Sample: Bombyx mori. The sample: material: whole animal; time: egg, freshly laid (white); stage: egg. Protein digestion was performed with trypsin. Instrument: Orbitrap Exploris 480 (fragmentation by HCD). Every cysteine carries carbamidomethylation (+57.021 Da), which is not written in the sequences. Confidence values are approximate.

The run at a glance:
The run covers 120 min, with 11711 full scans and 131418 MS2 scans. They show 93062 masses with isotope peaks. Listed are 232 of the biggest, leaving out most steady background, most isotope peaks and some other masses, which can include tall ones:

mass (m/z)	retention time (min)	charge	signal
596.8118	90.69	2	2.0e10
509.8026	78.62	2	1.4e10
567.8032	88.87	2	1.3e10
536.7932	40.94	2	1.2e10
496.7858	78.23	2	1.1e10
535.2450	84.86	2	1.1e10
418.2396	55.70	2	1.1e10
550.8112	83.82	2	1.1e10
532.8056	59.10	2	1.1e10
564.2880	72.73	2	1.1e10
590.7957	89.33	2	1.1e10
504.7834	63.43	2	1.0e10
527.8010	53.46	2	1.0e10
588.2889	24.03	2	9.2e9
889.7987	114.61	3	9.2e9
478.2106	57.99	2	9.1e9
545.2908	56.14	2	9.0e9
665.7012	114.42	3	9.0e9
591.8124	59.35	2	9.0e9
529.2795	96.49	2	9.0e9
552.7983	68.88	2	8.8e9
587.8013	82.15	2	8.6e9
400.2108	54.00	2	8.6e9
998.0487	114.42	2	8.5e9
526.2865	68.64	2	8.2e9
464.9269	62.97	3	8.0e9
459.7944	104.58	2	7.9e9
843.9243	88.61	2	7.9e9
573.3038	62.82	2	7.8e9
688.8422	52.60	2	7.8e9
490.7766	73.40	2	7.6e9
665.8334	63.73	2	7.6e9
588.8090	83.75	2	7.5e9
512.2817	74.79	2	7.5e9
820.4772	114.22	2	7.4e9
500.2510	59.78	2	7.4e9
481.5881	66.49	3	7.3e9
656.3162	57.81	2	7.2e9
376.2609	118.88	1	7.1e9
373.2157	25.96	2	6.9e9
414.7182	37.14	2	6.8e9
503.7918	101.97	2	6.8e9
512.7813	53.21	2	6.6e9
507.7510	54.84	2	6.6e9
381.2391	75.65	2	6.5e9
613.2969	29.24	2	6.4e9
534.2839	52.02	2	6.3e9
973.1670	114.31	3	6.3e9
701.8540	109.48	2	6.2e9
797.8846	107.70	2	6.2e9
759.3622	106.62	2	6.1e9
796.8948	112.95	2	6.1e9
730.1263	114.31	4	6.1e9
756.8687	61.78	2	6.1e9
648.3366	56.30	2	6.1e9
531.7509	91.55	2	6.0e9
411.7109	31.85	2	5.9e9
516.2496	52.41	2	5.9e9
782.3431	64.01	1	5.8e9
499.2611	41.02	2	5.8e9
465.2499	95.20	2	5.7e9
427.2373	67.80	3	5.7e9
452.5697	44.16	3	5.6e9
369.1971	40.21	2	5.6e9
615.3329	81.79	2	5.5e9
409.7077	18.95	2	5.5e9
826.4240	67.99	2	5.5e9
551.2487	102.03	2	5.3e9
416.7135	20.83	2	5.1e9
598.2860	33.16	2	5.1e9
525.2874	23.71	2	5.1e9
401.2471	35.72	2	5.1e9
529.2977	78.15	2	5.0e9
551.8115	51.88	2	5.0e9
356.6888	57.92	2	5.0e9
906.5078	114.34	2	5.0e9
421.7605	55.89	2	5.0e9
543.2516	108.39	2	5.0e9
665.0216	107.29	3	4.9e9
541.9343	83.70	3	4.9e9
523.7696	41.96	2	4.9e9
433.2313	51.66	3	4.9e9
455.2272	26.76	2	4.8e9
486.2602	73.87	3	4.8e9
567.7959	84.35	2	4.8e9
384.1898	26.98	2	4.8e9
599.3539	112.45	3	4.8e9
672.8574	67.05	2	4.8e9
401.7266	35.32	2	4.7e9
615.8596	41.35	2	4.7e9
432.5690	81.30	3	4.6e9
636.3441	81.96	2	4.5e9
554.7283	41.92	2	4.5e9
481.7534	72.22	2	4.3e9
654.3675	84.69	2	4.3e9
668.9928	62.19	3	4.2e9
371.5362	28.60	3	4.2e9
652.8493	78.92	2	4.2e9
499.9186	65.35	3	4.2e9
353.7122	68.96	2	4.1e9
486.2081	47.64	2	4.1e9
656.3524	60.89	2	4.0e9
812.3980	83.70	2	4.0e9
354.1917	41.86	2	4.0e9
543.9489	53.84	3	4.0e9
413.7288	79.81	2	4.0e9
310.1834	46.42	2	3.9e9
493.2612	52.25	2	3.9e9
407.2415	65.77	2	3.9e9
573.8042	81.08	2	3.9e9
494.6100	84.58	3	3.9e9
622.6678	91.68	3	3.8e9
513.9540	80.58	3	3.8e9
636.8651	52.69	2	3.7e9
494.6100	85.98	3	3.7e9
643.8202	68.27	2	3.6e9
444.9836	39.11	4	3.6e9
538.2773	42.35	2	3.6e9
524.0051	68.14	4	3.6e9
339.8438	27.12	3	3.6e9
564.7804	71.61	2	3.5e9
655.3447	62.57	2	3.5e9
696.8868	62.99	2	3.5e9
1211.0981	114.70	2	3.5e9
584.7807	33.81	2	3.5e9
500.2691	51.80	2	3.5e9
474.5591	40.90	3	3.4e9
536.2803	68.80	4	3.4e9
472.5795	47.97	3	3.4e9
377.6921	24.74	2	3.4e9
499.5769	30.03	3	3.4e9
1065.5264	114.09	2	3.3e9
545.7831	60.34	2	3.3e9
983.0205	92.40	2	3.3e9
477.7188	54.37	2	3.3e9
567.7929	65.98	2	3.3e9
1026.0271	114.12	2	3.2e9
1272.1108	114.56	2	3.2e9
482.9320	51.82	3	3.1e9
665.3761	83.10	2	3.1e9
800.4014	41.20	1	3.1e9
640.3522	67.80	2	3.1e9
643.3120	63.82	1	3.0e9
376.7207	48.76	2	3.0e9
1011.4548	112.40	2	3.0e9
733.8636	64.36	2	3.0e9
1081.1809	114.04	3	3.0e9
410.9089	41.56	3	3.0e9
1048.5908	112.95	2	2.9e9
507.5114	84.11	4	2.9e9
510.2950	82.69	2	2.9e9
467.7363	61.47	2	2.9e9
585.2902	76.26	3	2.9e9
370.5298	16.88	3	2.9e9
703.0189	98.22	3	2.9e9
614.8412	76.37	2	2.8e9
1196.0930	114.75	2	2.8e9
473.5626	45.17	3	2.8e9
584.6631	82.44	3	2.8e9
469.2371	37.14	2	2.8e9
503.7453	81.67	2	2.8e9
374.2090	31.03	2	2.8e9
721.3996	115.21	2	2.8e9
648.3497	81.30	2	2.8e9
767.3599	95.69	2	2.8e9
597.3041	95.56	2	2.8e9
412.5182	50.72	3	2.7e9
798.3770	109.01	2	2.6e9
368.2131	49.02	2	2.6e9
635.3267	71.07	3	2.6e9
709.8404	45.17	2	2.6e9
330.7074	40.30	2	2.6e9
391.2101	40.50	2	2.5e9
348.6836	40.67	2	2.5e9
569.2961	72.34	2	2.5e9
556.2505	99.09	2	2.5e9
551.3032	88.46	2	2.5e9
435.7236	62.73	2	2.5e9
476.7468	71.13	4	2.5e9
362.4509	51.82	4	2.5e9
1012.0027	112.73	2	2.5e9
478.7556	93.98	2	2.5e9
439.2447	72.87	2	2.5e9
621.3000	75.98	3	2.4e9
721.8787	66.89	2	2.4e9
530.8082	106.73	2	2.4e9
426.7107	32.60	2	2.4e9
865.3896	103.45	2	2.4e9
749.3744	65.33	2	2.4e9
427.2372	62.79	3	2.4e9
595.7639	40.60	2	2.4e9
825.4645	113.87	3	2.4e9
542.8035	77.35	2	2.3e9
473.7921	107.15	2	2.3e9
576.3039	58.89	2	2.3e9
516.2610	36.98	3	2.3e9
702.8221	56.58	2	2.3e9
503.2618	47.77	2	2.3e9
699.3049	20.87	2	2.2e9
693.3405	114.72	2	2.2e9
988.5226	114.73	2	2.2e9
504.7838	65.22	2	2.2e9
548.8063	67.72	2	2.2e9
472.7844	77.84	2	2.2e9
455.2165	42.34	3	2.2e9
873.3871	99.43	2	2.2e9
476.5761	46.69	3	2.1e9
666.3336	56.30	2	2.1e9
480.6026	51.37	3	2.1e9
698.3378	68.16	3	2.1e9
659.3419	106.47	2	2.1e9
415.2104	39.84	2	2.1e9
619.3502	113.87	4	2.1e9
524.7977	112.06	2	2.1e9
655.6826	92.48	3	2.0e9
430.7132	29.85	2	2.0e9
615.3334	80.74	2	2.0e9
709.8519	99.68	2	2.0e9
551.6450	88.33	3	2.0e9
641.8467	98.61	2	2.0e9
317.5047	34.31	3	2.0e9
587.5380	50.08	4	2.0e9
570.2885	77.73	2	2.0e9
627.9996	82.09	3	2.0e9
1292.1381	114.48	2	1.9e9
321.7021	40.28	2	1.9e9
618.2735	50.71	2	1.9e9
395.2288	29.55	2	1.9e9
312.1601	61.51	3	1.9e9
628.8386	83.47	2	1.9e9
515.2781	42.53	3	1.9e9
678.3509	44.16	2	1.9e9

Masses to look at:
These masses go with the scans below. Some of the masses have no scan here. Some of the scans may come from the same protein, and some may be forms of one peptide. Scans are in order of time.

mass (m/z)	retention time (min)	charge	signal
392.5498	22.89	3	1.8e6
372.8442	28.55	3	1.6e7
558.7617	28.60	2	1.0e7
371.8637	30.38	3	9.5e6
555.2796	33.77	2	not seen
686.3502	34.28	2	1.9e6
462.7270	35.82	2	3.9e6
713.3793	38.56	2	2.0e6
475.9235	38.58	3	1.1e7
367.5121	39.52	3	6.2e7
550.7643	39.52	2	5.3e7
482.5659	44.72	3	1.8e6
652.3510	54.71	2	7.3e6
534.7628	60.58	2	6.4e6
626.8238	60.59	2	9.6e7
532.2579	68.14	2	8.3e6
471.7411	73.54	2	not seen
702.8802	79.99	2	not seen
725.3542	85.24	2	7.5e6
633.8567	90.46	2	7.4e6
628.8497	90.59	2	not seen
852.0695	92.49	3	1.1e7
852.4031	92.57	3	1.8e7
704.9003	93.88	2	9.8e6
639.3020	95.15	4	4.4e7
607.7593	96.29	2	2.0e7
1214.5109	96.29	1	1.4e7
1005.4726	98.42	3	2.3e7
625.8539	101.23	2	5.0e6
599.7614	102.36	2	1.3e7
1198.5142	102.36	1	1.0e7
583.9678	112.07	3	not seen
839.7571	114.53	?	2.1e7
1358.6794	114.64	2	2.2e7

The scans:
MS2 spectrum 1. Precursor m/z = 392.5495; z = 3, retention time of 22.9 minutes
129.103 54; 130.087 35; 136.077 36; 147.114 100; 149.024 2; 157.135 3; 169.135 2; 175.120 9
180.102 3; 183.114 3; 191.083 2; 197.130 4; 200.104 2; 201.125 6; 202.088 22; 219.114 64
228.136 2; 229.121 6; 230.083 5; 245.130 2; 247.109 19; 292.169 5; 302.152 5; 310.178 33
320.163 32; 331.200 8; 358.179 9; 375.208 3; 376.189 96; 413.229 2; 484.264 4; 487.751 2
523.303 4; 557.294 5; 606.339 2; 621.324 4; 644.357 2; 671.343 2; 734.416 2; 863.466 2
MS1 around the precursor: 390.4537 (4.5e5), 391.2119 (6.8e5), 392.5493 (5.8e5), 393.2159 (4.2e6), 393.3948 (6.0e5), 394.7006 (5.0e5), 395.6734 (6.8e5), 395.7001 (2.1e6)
Identified fragments:
y1 +R 175.120
y3 +HT 413.229
y4 +A 484.264
y5 +H 621.324
y6 +I 734.416
y7 +E 863.466
y8-NH3++ 487.751
a2 157.135
Top candidate: LAQEIHAHTR
Match probability: 0.85
Runners-up: none found

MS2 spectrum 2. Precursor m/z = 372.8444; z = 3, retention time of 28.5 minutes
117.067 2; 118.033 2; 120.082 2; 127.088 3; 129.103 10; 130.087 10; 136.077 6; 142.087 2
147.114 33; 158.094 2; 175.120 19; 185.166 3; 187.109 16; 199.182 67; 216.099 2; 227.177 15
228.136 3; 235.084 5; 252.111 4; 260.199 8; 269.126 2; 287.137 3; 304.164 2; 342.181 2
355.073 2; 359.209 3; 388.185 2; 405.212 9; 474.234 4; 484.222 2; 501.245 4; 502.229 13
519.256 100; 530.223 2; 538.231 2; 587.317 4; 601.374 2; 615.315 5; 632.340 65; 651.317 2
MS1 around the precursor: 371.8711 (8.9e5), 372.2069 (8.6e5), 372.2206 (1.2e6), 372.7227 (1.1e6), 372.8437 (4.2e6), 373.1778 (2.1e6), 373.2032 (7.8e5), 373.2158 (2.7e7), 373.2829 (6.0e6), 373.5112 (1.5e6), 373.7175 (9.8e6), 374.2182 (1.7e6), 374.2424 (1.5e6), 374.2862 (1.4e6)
Identified fragments:
y1 +R 175.120
y4 +DTM(+15.99) 538.231
y5 +L 651.317
y8++ +VNH 501.245
y1-NH3 158.094
y4-CH4SO 474.234
y5-CH4SO 587.317
a2 187.109
Top candidate: DVNHLDTM(+15.99)R
Match probability: 0.90
Runners-up: none found

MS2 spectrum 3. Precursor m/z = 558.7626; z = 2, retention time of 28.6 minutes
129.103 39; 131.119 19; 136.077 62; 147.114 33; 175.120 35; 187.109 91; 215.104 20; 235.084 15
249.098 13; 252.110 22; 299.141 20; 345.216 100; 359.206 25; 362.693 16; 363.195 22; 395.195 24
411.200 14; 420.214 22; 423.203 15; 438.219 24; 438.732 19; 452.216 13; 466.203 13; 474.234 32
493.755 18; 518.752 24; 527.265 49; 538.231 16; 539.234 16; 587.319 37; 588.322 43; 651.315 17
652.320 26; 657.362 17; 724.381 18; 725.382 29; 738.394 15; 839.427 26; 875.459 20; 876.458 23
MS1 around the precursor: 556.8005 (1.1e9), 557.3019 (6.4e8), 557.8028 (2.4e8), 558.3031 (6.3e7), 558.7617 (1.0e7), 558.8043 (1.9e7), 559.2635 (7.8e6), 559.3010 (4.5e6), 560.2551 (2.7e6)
The same neutral mass as scan 2, in a different charge state and at about the same time. The peaks in common include that scan's y1, y4 and y5.
Identified fragments:
y1 +R 175.120
y3 +TM(+15.99) 423.203
y4 +D 538.231
y5 +L 651.315
b2 +DV 215.104
b4 +NH 466.203
y3-CH4SO 359.206
y4-CH4SO 474.234
y5-CH4SO 587.319
y6-CH4SO 724.381
a2 187.109
Top candidate: DVNHLDTM(+15.99)R
Match probability: 0.99
Runners-up: none found

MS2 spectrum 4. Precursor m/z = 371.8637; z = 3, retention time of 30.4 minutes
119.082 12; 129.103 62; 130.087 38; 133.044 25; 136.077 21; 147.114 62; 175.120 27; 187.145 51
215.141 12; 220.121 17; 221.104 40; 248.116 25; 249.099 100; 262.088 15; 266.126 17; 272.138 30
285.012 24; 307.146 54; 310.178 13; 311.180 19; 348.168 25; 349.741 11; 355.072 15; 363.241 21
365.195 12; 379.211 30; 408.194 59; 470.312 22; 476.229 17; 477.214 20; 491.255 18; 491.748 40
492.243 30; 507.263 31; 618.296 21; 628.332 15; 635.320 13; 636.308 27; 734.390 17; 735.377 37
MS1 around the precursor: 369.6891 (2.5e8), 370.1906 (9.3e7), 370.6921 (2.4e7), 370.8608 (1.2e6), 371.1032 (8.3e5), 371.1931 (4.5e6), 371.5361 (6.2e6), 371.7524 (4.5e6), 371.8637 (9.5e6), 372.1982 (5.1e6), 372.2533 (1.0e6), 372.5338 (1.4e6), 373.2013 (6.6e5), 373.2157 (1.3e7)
Identified fragments: none
Top candidate: no reliable match

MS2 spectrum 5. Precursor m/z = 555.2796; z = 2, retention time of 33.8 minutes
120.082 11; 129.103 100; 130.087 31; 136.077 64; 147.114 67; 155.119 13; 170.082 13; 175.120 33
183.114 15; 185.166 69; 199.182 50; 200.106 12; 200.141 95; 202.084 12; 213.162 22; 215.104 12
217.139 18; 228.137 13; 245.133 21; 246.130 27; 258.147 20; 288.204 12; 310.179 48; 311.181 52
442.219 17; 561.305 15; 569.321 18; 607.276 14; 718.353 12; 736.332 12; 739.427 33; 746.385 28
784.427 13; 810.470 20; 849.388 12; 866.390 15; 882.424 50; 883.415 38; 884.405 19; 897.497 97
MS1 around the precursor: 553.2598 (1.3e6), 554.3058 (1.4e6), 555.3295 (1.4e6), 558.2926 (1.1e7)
Identified fragments:
y1 +K 147.114
y7 882.424
b2 +NI 228.137
y1-H2O 129.103
y1-NH3 130.087
y2-H2O 258.147
a2 200.141
immonium F 120.082
Top candidate: NISDEKFEK
Match probability: 0.90
Runners-up: none found

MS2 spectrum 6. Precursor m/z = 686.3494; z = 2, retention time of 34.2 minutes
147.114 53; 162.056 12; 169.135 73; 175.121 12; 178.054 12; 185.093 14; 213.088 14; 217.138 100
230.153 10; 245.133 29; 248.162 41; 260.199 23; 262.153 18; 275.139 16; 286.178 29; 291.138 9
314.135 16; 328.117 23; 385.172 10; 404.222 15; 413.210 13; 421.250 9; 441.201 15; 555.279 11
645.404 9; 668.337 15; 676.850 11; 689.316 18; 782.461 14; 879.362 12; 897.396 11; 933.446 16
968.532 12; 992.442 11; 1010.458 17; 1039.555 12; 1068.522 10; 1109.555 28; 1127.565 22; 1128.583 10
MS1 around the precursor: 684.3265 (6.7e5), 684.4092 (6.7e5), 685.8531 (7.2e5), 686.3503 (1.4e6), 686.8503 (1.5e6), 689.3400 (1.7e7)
Identified fragments:
y1 +K 147.114
y2 +T 248.162
y6 645.404
y7 +H 782.461
y9 +AD 968.532
y10 +A 1039.555
b10 1010.458
y2-H2O 230.153
b2-H2O 213.088
b3-H2O 314.135
b4-H2O 385.172
b9-H2O 879.362
b10-H2O 992.442
precursor-H2O++ 676.850
Top candidate: ETTAADHGNIITK with an M+1 precursor
Match probability: 0.90
Runners-up: none found

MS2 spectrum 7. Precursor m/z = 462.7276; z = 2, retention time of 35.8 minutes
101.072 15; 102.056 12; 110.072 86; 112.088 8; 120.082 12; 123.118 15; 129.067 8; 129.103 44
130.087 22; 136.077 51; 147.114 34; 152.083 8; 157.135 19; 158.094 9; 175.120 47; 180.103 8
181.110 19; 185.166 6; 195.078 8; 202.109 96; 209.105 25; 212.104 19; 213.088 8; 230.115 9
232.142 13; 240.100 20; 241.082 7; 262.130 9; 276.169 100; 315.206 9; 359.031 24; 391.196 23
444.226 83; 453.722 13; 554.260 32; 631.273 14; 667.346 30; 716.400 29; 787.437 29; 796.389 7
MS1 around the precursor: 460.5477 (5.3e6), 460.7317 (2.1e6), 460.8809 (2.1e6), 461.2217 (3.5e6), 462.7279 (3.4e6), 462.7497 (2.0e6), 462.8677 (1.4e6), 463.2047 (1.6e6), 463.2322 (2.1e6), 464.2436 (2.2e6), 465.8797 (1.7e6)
Identified fragments:
y1 +R 175.120
y2 +T 276.169
y3 +D 391.196
y4 +Y 554.260
y5 +L 667.346
y6 +E 796.389
y1-NH3 158.094
b2-H2O 240.100
b2-NH3 241.082
b5-H2O 631.273
a1 101.072
a2 230.115
precursor-H2O++ 453.722
immonium E 102.056
immonium R-NH3 112.088
immonium Y 136.077
Top candidate: QELYDTR
Match probability: 0.99
Runners-up: none found

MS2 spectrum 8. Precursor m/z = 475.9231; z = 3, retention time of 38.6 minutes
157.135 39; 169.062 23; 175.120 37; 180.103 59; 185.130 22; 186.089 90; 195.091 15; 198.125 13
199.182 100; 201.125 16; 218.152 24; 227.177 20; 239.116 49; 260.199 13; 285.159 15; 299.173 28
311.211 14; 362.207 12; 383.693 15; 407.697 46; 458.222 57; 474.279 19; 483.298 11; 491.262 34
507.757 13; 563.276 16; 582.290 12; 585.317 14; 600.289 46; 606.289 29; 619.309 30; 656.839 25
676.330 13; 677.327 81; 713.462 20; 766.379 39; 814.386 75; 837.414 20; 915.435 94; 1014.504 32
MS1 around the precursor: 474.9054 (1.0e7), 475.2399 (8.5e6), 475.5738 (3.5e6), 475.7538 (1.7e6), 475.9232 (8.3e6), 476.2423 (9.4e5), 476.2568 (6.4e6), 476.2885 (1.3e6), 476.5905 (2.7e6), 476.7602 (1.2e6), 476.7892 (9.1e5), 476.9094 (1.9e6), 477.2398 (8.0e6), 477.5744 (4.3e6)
Identified fragments:
y1 +R 175.120
y4 +NTT 491.262
y5 +D 606.289
y6 +A 677.327
y7 +H 814.386
y7++ 407.697
y8 +T 915.435
y8++ 458.222
y9 +V 1014.504
y9++ 507.757
y12++ +LGQ 656.839
b2 +IL 227.177
y10-NH3++ 563.276
a2 199.182
internal GQ 186.089
internal VT 201.125
internal TH 239.116
internal GQV 285.159
internal LGQ 299.173
Top candidate: ILGQVTHADNTTR
Match probability: 0.99
Runners-up: none found

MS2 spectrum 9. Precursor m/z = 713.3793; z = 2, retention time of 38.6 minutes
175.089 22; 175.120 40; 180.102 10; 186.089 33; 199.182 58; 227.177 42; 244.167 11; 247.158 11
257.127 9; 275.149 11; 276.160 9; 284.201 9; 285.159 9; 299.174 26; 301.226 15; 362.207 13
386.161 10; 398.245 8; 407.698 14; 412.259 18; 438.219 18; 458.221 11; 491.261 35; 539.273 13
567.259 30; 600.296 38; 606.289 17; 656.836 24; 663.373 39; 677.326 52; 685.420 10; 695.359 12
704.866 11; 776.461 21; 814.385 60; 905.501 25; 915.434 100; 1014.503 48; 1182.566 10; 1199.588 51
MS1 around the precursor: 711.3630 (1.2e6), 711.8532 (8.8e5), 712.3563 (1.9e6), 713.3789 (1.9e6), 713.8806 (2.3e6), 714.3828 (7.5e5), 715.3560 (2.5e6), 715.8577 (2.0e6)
The same neutral mass as scan 8, at another charge and at about the same time. Shared peaks include that scan's y5, y6, y7, y7++, y8, y8++, y9 and y12++.
Identified fragments:
y1 +R 175.120
y4 +NTT 491.261
y5 +D 606.289
y6 +A 677.326
y7 +H 814.385
y7++ 407.698
y8 +T 915.434
y8++ 458.221
y9 +V 1014.503
y11 +GQ 1199.588
y11++ 600.296
y12++ +L 656.836
b2 +IL 227.177
b3 +G 284.201
b4 +Q 412.259
y11-NH3 1182.566
a2 199.182
precursor-NH3++ 704.866
internal GQ 186.089
internal GQV 285.159
internal LGQ 299.174
internal LGQV 398.245
Top candidate: ILGQVTHADNTTR
Match probability: 0.99
Runners-up: none found

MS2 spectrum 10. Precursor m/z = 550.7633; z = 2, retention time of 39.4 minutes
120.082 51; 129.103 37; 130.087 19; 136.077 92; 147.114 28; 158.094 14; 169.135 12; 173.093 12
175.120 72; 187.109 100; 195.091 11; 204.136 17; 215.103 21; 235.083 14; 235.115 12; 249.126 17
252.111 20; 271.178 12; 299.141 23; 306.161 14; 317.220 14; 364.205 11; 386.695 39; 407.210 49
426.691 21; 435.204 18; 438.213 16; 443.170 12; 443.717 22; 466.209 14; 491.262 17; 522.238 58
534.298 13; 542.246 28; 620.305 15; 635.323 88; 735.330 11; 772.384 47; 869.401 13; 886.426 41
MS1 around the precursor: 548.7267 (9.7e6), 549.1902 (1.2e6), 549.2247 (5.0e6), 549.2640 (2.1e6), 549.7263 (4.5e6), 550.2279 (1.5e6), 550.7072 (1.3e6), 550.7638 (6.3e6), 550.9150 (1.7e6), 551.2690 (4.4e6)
Relative to scan 3, the neutral mass is about 16.00 Da lighter. Shared peaks include that scan's b2, b4 and y1. Moved by the same mass: that scan's y3 to 407.210, y4 to 522.238, y5 to 635.323.
Identified fragments:
y1 +R 175.120
y2 +M 306.161
y3 +T 407.210
y4 +D 522.238
y5 +L 635.323
y6 +H 772.384
y6++ 386.695
y7 +N 886.426
y7++ 443.717
b2 +DV 215.103
b4 +NH 466.209
y1-NH3 158.094
y7-NH3 869.401
y7-NH3++ 435.204
a2 187.109
a4 438.213
internal NH 252.111
Top candidate: DVNHLDTMR
Match probability: 0.99
Runners-up: none found

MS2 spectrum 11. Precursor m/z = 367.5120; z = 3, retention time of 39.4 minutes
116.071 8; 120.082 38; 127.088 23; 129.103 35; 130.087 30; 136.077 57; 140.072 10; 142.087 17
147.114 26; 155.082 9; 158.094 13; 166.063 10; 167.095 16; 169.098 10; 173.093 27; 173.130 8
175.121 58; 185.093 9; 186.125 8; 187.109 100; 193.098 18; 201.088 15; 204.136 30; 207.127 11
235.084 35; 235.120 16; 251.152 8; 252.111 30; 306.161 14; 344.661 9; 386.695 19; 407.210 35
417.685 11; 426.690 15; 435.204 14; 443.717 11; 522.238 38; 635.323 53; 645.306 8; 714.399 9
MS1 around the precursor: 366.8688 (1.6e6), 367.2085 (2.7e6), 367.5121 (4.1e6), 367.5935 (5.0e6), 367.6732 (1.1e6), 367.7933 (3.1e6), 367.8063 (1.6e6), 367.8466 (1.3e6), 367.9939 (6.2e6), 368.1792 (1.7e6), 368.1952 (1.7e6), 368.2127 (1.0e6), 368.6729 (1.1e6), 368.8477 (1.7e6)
The same neutral mass as scan 10, at another charge and at about the same time. Recurring here: that scan's y1, y2, y3, y4, y5, y6++ and y7++.
Identified fragments:
y1 +R 175.121
y2 +M 306.161
y3 +T 407.210
y4 +D 522.238
y5 +L 635.323
y6++ +H 386.695
y7++ +N 443.717
y1-NH3 158.094
y7-NH3++ 435.204
a2 187.109
Top candidate: DVNHLDTMR
Match probability: 0.99
Runners-up: none found

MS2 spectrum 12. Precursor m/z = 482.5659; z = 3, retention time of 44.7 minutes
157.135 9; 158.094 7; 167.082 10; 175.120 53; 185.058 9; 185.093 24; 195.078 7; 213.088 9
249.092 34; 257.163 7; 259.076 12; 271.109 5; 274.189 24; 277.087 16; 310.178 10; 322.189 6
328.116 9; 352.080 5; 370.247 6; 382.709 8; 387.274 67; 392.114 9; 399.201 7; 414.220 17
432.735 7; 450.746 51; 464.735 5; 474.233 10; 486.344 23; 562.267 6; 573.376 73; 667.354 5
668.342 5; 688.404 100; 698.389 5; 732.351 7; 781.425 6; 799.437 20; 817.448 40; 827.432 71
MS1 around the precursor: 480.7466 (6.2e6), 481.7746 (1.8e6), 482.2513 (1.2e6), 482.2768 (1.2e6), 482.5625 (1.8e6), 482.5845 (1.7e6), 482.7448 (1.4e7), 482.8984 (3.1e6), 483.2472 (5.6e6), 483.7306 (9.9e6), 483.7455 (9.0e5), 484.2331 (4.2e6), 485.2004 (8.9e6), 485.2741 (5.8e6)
Identified fragments: none
Top candidate: none found

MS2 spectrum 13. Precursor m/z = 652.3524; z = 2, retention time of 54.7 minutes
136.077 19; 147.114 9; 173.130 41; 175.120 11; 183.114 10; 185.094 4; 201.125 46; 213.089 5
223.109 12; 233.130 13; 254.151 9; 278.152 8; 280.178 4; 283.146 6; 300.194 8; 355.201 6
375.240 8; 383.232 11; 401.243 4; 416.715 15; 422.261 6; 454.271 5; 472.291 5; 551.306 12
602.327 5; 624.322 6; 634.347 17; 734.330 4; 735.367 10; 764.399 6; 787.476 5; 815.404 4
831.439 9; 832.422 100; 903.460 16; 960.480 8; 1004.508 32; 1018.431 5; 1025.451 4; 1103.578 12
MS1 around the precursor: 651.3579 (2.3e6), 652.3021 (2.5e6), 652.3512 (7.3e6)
Identified fragments:
y1 +R 175.120
y3 +VT 375.240
y7 735.367
y8 +P 832.422
y8++ 416.715
y9 +A 903.460
y10 +T 1004.508
y11 +V 1103.578
b2 +SI 201.125
b3 +V 300.194
b4 +T 401.243
b2-H2O 183.114
b4-H2O 383.232
b5-H2O 454.271
a2 173.130
internal PS 185.094
Top candidate: SIVTAPSGTDVTR
Match probability: 0.99
Runners-up: none found

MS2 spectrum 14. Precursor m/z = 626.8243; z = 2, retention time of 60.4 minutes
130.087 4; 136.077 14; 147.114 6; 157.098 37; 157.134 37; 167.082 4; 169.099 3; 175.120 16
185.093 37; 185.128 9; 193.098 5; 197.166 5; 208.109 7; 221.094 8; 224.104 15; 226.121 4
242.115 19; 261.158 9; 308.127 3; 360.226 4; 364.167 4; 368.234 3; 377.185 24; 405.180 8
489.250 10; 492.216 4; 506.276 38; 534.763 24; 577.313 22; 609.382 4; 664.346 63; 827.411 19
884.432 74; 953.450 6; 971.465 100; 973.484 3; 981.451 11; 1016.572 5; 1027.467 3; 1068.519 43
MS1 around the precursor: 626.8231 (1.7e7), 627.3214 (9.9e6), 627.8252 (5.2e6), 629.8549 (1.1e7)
Identified fragments:
y1 +R 175.120
y4 +PAY 506.276
y5 +A 577.313
y6 +S 664.346
y7 +Y 827.411
y8 +G 884.432
y9 +S 971.465
y10 +P 1068.519
y10++ 534.763
b2 +AL 185.128
y4-NH3 489.250
y9-H2O 953.450
a2 157.134
internal PS-CO 157.098
internal PS-H2O 167.082
internal AP 169.099
internal PS 185.093
internal GY-CO 193.098
internal GY 221.094
internal PSG-H2O 224.104
internal PSG 242.115
internal SGY 308.127
internal PSGY 405.180
internal PSGYS 492.216
immonium Y 136.077
Top candidate: ALPSGYSAPAYR
Match probability: 0.99
Runners-up: none found

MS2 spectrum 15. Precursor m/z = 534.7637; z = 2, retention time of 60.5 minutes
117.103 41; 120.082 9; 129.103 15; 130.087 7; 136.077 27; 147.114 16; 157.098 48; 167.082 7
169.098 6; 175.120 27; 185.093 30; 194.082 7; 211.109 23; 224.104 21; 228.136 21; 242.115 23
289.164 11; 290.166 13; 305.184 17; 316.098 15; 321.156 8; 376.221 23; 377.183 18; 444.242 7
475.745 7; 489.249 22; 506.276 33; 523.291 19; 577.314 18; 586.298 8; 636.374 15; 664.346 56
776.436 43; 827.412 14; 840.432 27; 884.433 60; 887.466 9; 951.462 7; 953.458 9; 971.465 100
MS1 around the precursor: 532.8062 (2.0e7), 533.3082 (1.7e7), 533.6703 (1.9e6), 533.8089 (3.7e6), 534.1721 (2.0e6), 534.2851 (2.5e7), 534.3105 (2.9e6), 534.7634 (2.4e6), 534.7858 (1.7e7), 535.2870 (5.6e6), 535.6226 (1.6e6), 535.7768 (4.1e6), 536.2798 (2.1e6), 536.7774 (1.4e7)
Against scan 14, the neutral mass is about 184.12 Da lighter. The two peak together, so the shorter may have broken off the longer in the ion source. Recurring here: scan 14's y1, y4, y5, y6, y7, y8 and y9.
Identified fragments:
y1 +R 175.120
y4 +PAY 506.276
y5 +A 577.314
y5++ 289.164
y6 +S 664.346
y7 +Y 827.412
y8 +G 884.433
y9 +S 971.465
b2 +PS 185.093
b3 +G 242.115
y2-NH3 321.156
y4-NH3 489.249
y9-H2O 953.458
b2-H2O 167.082
b3-H2O 224.104
a2 157.098
internal AP 169.098
immonium Y 136.077
Top candidate: PSGYSAPAYR
Match probability: 0.99
Runners-up: none found

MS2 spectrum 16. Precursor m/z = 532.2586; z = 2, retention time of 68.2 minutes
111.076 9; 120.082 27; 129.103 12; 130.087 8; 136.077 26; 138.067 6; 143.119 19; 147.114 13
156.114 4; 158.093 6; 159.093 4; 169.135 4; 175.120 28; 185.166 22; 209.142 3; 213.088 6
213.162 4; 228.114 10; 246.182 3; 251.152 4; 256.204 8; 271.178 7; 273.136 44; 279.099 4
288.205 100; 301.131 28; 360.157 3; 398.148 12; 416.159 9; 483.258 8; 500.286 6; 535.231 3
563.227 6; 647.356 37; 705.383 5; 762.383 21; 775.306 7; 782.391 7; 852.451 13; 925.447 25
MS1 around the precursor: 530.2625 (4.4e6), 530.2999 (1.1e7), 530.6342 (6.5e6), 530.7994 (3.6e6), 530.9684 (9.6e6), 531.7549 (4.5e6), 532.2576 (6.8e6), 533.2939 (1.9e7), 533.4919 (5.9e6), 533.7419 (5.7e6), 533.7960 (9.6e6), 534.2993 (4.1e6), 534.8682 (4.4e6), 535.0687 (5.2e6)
Identified fragments:
y1 +R 175.120
y2 +L 288.205
y4 +PD 500.286
y5 +F 647.356
y6 +D 762.383
y7 +Y 925.447
b2 +HY 301.131
b3 +D 416.159
b4 +F 563.227
b6 +PD 775.306
y1-NH3 158.093
y2-NH3 271.178
y4-NH3 483.258
b3-H2O 398.148
a2 273.136
a4 535.231
internal PD 213.088
internal YD 279.099
internal DFP 360.157
immonium F 120.082
immonium Y 136.077
Top candidate: HYDFPDLR with an M+1 precursor
Match probability: 0.99
Runners-up: none found

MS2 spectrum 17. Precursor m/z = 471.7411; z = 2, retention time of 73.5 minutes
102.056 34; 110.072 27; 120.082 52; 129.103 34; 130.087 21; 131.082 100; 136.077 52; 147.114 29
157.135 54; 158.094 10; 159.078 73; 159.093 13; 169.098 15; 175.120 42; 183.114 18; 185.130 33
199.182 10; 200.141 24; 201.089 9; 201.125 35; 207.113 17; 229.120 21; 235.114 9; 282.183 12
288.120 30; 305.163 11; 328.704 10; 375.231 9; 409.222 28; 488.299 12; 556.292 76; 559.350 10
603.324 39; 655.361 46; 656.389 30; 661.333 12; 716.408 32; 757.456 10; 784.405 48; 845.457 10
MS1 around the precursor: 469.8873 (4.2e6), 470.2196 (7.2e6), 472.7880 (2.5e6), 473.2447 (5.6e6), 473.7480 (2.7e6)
Identified fragments:
y1 +R 175.120
y3 +SF 409.222
y4 +F 556.292
y5 +V 655.361
y6 +E 784.405
b2 +SA 159.078
b3 +E 288.120
y1-NH3 158.094
y2-NH3 305.163
a2 131.082
internal AE 201.089
internal EV-CO 201.125
internal EV 229.120
immonium E 102.056
immonium F 120.082
Top candidate: SAEVFSFR
Match probability: 0.99
Runners-up: none found

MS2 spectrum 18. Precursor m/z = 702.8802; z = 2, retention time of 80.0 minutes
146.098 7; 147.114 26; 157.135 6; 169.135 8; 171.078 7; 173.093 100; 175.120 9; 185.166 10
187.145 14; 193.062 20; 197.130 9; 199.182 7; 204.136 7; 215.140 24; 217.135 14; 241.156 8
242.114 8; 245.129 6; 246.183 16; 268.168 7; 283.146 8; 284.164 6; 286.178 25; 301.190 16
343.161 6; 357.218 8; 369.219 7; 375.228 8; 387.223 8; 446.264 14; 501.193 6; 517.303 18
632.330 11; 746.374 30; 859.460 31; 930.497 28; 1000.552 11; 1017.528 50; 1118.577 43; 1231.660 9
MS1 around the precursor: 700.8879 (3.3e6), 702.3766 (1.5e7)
Identified fragments:
y1 +K 147.114
y2 +V 246.183
y3 +E 375.228
y4 +A 446.264
y5 +A 517.303
y6 +D 632.330
y7 +N 746.374
y8 +L 859.460
y9 +A 930.497
y10 +S 1017.528
y11 +T 1118.577
y12 +L 1231.660
b2 +TA 173.093
b3 +L 286.178
b4 +T 387.223
y3-H2O 357.218
b3-H2O 268.168
b4-H2O 369.219
internal LT-CO 187.145
internal LT-H2O 197.130
internal LT 215.140
internal LND 343.161
Top candidate: TALTSALNDAAEVK with an M+1 precursor
Match probability: 0.99
Runners-up: none found

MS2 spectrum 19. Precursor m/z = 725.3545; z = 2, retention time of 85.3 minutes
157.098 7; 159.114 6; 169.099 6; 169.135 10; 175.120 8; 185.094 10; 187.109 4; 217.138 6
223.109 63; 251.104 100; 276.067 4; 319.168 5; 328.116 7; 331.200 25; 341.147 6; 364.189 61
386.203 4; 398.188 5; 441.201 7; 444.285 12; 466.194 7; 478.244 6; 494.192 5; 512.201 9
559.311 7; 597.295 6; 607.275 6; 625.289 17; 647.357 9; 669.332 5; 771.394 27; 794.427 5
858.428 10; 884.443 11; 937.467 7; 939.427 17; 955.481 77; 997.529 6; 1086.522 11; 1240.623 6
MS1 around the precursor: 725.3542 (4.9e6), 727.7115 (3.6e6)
Identified fragments:
y3 +PSK 331.200
y4 +L 444.285
y5 +D 559.311
y7 +PD 771.394
y7++ 386.203
y8 +S 858.428
y9 +P 955.481
y9++ 478.244
y10 +M 1086.522
b2 +SY 251.104
b3 +L 364.189
y9-H2O 937.467
a2 223.109
internal PS-CO 157.098
internal PS 185.094
internal PDD 328.116
internal PDDL 441.201
internal PSPDD 512.201
internal PSPDDL 625.289
Top candidate: SYLMPSPDDLPSK
Match probability: 0.99
Runners-up: none found

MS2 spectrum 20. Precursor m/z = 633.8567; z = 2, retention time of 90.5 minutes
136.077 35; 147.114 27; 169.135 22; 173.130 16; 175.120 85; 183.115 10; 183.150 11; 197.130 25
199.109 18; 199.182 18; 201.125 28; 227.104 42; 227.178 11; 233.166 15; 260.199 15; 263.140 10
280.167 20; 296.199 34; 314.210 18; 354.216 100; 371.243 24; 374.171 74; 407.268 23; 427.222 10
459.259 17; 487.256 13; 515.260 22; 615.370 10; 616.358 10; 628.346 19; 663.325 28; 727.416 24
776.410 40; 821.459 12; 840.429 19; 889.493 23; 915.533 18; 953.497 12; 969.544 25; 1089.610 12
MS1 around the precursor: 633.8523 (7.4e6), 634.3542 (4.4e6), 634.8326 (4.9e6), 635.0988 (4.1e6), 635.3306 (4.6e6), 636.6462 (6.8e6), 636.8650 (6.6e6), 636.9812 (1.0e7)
Identified fragments:
y1 +R 175.120
y7 953.497
b2 +IS 201.125
b3 +L 314.210
y5-CH4SO 663.325
y6-CH4SO 776.410
y7-CH4SO 889.493
y9-CH4SO 1089.610
b2-H2O 183.115
b3-H2O 296.199
a2 173.130
immonium Y 136.077
Top candidate: ISLLLNYQM(+15.99)R
Match probability: 0.85
Runners-up: none found

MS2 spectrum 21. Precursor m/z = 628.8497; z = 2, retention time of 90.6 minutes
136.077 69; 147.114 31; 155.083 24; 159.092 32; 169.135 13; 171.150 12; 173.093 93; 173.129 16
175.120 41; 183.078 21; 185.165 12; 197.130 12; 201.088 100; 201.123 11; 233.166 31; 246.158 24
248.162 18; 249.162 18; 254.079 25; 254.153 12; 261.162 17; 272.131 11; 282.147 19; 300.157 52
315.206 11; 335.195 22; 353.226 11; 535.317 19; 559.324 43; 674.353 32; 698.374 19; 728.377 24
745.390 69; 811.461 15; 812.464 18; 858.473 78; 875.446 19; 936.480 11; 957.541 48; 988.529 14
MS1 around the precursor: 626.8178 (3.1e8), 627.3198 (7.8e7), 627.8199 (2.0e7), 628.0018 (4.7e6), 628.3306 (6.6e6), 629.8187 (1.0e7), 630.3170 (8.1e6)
Identified fragments:
y1 +R 175.120
y2 +A 246.158
y5 +LAE 559.324
y6 +D 674.353
y7 +A 745.390
y8 +L 858.473
y9 +V 957.541
b2 +EA 201.088
b3 +V 300.157
b7 698.374
b8 +L 811.461
b2-H2O 183.078
b3-H2O 282.147
a2 173.093
Top candidate: EAVVLADLAEAR
Match probability: 0.99
Runners-up: none found

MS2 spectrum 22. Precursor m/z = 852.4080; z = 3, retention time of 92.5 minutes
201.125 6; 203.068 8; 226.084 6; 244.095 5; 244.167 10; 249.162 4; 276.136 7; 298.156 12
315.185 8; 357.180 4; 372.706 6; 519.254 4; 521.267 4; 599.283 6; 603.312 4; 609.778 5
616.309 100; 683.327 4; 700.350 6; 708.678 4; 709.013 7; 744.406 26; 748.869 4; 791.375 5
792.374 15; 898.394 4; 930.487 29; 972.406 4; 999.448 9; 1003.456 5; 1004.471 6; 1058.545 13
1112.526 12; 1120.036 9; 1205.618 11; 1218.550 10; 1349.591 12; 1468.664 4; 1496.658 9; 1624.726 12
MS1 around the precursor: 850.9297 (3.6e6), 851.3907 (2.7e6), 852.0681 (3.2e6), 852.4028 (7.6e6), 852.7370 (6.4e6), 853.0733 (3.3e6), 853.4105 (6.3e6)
Identified fragments:
y4 519.254
y5 +P 616.309
y6 +K 744.406
y6++ 372.706
y7 +W 930.487
y8 +Q 1058.545
y9 +F 1205.618
y9++ 603.312
y18++ 1120.036
b2 +DS 203.068
b7 791.375
b9 +PD 1003.456
b11 +NT 1218.550
b11++ 609.778
b12 +M 1349.591
b13 +F 1496.658
b14 +Q 1624.726
y5-NH3 599.283
y8-NH3++ 521.267
a13 1468.664
internal SL 201.125
internal FQ 276.136
internal WK 315.185
b7 M+1 792.374
Top candidate: DSLN(+0.98)GFRPDNTMFQWKPSQER with an M+1 precursor
Match probability: 0.90
Runners-up: none found

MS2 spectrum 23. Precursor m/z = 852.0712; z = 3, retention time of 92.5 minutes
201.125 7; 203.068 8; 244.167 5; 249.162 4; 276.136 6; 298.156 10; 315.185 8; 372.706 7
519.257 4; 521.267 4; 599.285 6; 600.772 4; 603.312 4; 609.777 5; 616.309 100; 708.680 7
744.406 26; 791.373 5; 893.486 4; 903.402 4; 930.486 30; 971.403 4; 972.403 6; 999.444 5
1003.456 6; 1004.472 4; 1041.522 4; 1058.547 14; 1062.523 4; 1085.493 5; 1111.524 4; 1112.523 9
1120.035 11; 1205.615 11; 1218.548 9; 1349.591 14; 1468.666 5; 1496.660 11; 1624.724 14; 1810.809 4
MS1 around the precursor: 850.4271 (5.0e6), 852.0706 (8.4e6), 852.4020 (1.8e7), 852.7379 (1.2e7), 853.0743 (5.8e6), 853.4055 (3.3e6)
Identified fragments:
y4 519.257
y5 +P 616.309
y6 +K 744.406
y6++ 372.706
y7 +W 930.486
y8 +Q 1058.547
y9 +F 1205.615
y9++ 603.312
y17++ 1062.523
y18++ +N(+0.98) 1120.035
b2 +DS 203.068
b7 791.373
b9 +PD 1003.456
b11 +NT 1218.548
b11++ 609.777
b12 +M 1349.591
b13 +F 1496.660
b14 +Q 1624.724
b15 +W 1810.809
y5-NH3 599.285
y8-NH3 1041.522
y8-NH3++ 521.267
y18-NH3++ 1111.524
b11-H2O++ 600.772
a13 1468.666
internal SL 201.125
internal FQ 276.136
internal WK 315.185
Top candidate: DSLN(+0.98)GFRPDNTMFQWKPSQER
Match probability: 0.98
Runners-up: none found

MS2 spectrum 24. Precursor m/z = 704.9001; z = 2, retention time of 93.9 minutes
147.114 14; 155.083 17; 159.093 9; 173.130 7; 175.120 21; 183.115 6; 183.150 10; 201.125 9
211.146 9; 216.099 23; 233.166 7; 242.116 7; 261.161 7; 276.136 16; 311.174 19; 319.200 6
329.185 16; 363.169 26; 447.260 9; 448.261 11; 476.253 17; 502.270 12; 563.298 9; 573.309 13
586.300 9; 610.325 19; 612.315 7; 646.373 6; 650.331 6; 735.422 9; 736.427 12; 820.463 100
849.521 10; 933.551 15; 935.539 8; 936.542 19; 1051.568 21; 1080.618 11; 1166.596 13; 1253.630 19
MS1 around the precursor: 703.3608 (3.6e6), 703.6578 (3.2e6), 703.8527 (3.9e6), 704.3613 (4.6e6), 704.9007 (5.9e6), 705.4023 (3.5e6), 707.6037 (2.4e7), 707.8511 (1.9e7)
Identified fragments:
y1 +K 147.114
y3 +AT 319.200
y4 +Q 447.260
y5 +Y 610.325
y7 +PI 820.463
y8 +L 933.551
y9 +F 1080.618
b2 +IS 201.125
b3 +Q 329.185
b4 +F 476.253
b2-H2O 183.115
b3-H2O 311.174
a2 173.130
a4 448.261
internal LP-CO 183.150
internal LP 211.146
internal SQ 216.099
internal FL-CO 233.166
internal FL 261.161
internal QF 276.136
internal SQF 363.169
internal PIYQ 502.270
internal PIYQA 573.309
Top candidate: ISQFLPIYQATK
Match probability: 0.75
Runners-up: none found

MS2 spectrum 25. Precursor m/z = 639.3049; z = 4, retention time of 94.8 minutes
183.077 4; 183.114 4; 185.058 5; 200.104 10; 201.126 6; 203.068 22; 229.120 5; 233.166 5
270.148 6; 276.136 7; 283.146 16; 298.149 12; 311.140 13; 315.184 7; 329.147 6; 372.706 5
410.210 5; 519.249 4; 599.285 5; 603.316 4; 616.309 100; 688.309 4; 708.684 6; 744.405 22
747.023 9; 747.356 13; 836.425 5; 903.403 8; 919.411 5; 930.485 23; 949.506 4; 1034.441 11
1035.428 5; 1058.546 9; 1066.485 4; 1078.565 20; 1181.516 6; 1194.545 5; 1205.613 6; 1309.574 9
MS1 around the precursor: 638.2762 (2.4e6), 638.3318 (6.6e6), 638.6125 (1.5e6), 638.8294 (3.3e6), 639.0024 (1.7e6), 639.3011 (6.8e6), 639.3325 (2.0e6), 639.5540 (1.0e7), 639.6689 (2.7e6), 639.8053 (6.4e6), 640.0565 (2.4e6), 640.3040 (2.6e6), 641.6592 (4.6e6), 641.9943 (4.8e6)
The same neutral mass as scan 23, in a different charge state, but 2 min later. Shared peaks include scan 23's b2, y5, y6, y6++, y7, y8, y9 and y9++.
Identified fragments:
y5 616.309
y6 +K 744.405
y6++ 372.706
y7 +W 930.485
y8 +Q 1058.546
y9 +F 1205.613
y9++ 603.316
y17+++ 708.684
y18+++ +N(+0.98) 747.023
b2 +DS 203.068
y5-NH3 599.285
b2-H2O 185.058
internal SL-H2O 183.114
internal SL 201.126
internal LN(+0.98) 229.120
internal FQ 276.136
internal WK 315.184
y18+++ M+1 747.356
Top candidate: DSLN(+0.98)GFRPDNTMFQWKPSQER
Match probability: 0.65
Runners-up: DSLNGFRPDN(+0.98)TMFQWKPSQER (confidence 0.10)
The fragments leave the site open.

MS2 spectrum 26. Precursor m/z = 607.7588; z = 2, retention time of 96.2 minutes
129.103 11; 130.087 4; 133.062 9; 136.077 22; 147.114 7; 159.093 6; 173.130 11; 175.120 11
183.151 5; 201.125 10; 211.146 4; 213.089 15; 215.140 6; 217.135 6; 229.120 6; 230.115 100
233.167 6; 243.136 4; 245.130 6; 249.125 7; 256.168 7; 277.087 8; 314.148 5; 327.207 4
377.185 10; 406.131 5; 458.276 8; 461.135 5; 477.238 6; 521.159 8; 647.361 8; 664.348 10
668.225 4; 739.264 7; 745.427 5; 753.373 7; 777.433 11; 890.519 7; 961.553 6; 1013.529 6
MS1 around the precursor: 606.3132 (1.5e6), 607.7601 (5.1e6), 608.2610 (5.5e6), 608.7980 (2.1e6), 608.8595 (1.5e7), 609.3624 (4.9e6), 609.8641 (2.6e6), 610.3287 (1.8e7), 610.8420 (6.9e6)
Identified fragments:
y1 +N 133.062
y2 +P 230.115
y3 +F 377.185
b2 +M(+15.99)E 277.087
b3 +E 406.131
b4 +D 521.159
b5 +F 668.225
b6 +A 739.264
y2-NH3 213.089
internal FP-CO 217.135
internal FP 245.130
Top candidate: M(+15.99)EEDFAVFPN
Match probability: 0.99
Runners-up: none found

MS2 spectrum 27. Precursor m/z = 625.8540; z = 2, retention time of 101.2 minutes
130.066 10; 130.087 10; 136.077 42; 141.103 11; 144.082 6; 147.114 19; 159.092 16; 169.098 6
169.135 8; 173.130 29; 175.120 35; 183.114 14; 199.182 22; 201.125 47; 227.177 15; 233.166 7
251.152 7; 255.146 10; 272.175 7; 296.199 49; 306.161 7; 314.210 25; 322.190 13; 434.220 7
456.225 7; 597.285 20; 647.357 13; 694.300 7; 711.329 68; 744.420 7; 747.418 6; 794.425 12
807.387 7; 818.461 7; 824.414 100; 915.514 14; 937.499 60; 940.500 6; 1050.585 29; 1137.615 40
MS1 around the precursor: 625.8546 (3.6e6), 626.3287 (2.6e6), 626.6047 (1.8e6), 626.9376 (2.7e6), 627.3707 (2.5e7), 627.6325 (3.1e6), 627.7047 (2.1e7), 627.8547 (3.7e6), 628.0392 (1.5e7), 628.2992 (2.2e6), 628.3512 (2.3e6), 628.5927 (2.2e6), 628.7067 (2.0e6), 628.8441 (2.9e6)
Against scan 20, the neutral mass is about 16.01 Da lighter. The peaks in common include scan 20's b2, b3 and y1. Moved by the same mass: scan 20's y7 to 937.499.
Identified fragments:
y1 +R 175.120
y2 +M 306.161
y3 +Q 434.220
y4 +Y 597.285
y5 +N 711.329
y6 +L 824.414
y7 +L 937.499
y8 +L 1050.585
y9 +S 1137.615
b2 +IS 201.125
b3 +L 314.210
y5-NH3 694.300
y6-NH3 807.387
b2-H2O 183.114
b3-H2O 296.199
a2 173.130
internal LL-CO 199.182
internal LL 227.177
immonium Y 136.077
Top candidate: ISLLLNYQMR
Match probability: 0.99
Runners-up: none found

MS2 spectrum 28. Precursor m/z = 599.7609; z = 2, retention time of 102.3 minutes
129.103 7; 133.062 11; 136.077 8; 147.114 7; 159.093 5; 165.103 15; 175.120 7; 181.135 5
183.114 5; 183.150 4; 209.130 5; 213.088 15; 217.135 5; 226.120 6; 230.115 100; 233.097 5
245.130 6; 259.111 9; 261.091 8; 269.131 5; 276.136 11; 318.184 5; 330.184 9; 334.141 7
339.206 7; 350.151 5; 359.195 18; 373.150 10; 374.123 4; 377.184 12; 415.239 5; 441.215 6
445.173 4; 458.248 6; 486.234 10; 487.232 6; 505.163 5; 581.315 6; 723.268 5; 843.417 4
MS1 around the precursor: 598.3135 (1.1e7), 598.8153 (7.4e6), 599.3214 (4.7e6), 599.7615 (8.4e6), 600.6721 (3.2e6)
Compared with scan 26, the neutral mass is about 16.00 Da lighter. Recurring here: scan 26's y1, y2 and y3. Moved by the same mass: that scan's b2 to 261.091, b4 to 505.163, b6 to 723.268.
Identified fragments:
y1 +N 133.062
y2 +P 230.115
y3 +F 377.184
b2 +ME 261.091
b4 +ED 505.163
b6 +FA 723.268
y2-NH3 213.088
a2 233.097
internal FP-CO 217.135
internal FP 245.130
internal FAV 318.184
internal DFA 334.141
internal EED 374.123
internal AVFP 415.239
Top candidate: MEEDFAVFPN
Match probability: 0.99
Runners-up: none found

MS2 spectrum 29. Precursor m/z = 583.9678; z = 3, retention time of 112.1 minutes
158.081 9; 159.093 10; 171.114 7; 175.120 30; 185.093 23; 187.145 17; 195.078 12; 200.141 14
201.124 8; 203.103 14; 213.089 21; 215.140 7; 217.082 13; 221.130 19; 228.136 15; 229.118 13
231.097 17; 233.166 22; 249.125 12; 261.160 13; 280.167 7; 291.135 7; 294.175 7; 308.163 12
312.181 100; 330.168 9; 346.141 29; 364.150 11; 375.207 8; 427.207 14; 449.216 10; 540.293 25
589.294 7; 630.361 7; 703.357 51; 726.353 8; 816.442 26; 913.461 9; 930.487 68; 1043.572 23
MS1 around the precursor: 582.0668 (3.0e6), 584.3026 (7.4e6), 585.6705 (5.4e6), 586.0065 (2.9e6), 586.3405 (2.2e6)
Identified fragments:
y1 +R 175.120
y2 +H 312.181
y3 +D 427.207
y4 +L 540.293
y5 +Y 703.357
y6 +L 816.442
y7 +N 930.487
y8 +I 1043.572
b2 +ET 231.097
y7-NH3 913.461
b2-H2O 213.089
a2 203.103
internal TI-CO 187.145
internal IN-CO 200.141
internal ID-CO 201.124
internal TI 215.140
internal DT 217.082
internal TF-CO 221.130
internal IN 228.136
internal ID 229.118
internal FI-CO 233.166
internal TF 249.125
internal FI 261.160
internal TID 330.168
internal DTF-H2O 346.141
internal DTF 364.150
internal FIN 375.207
Top candidate: ETIDTFINLYLDHR
Match probability: 0.99
Runners-up: none found

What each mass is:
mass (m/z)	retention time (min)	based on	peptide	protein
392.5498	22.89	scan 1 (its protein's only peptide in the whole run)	LAQEIHAHTR	Replication factor C subunit 1 (A0A8R1WEV7) (rests on one peptide)
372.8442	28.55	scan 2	DVNHLDTM(+15.99)R	vmp90
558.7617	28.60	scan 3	DVNHLDTM(+15.99)R	vmp90
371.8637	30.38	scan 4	unassigned	-
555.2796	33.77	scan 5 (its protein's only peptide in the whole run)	NISDEKFEK	Tropomodulin (A0A8R2LWN8) (rests on one peptide)
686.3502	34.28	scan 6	ETTAADHGNIITK with an M+1 precursor	Uncharacterized protein (A0A8R2QZV4)
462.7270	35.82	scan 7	QELYDTR	Protein Spindly (A0A8R2AHJ3)
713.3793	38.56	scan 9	ILGQVTHADNTTR	Uncharacterized protein (A0A8R2QZV4)
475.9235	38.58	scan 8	ILGQVTHADNTTR	Uncharacterized protein (A0A8R2QZV4)
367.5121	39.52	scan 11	DVNHLDTMR	vmp90
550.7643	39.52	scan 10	DVNHLDTMR	vmp90
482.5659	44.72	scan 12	unassigned	-
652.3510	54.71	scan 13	SIVTAPSGTDVTR	Uncharacterized protein (A0A8R2QZV4)
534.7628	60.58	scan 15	PSGYSAPAYR	vmp90
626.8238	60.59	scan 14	ALPSGYSAPAYR	vmp90
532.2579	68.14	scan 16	HYDFPDLR with an M+1 precursor	Uncharacterized protein (A0A8R2QZV4)
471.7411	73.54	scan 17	SAEVFSFR	Uncharacterized protein (A0A8R2QZV4)
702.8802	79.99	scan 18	TALTSALNDAAEVK with an M+1 precursor	Protein Spindly (A0A8R2AHJ3)
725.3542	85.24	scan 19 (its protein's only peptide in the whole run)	SYLMPSPDDLPSK	Major facilitator superfamily (MFS) profile domain-containing protein (A0A8R2AR35) (rests on one peptide)
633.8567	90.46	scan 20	ISLLLNYQM(+15.99)R	Uncharacterized protein (A0A8R2QZV4)
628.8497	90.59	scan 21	EAVVLADLAEAR	Protein Spindly (A0A8R2AHJ3)
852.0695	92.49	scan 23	DSLN(+0.98)GFRPDNTMFQWKPSQER	vmp90
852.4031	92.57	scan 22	DSLN(+0.98)GFRPDNTMFQWKPSQER with an M+1 precursor	vmp90
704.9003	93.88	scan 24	ISQFLPIYQATK (uncertain)	-
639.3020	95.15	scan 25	DSLN(+0.98)GFRPDNTMFQWKPSQER (uncertain)	vmp90, if the peptide is right
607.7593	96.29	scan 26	M(+15.99)EEDFAVFPN	vmp90
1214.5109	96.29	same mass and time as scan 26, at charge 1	M(+15.99)EEDFAVFPN	vmp90
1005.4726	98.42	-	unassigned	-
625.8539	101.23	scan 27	ISLLLNYQMR	Uncharacterized protein (A0A8R2QZV4)
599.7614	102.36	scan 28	MEEDFAVFPN	vmp90
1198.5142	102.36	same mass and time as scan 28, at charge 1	MEEDFAVFPN	vmp90
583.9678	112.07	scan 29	ETIDTFINLYLDHR	Uncharacterized protein (A0A8R2QZV4)
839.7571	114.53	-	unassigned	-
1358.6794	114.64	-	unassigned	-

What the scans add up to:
- Scans 2, 3, 10, 11, 14, 15, 22, 23, 26 and 28: 5 peptides of Vitelline membrane protein P90 (vmp90, R4I4E8). These scans cover residues 551-559, 596-616 and 663-684 of its 719 residues. Scan 25 may belong here too.
- Scans 6, 8, 9, 13, 16, 17, 20, 27 and 29: 7 peptides of Uncharacterized protein (A0A8R2QZV4). These scans cover residues 45-57, 120-127, 210-219, 248-260, 264-276, 306-319 and 348-355 of its 595 residues.
- Scans 7, 18 and 21: 3 peptides of Protein Spindly (101735996, A0A8R2AHJ3). These scans cover residues 46-52, 146-159 and 204-215 of its 429 residues.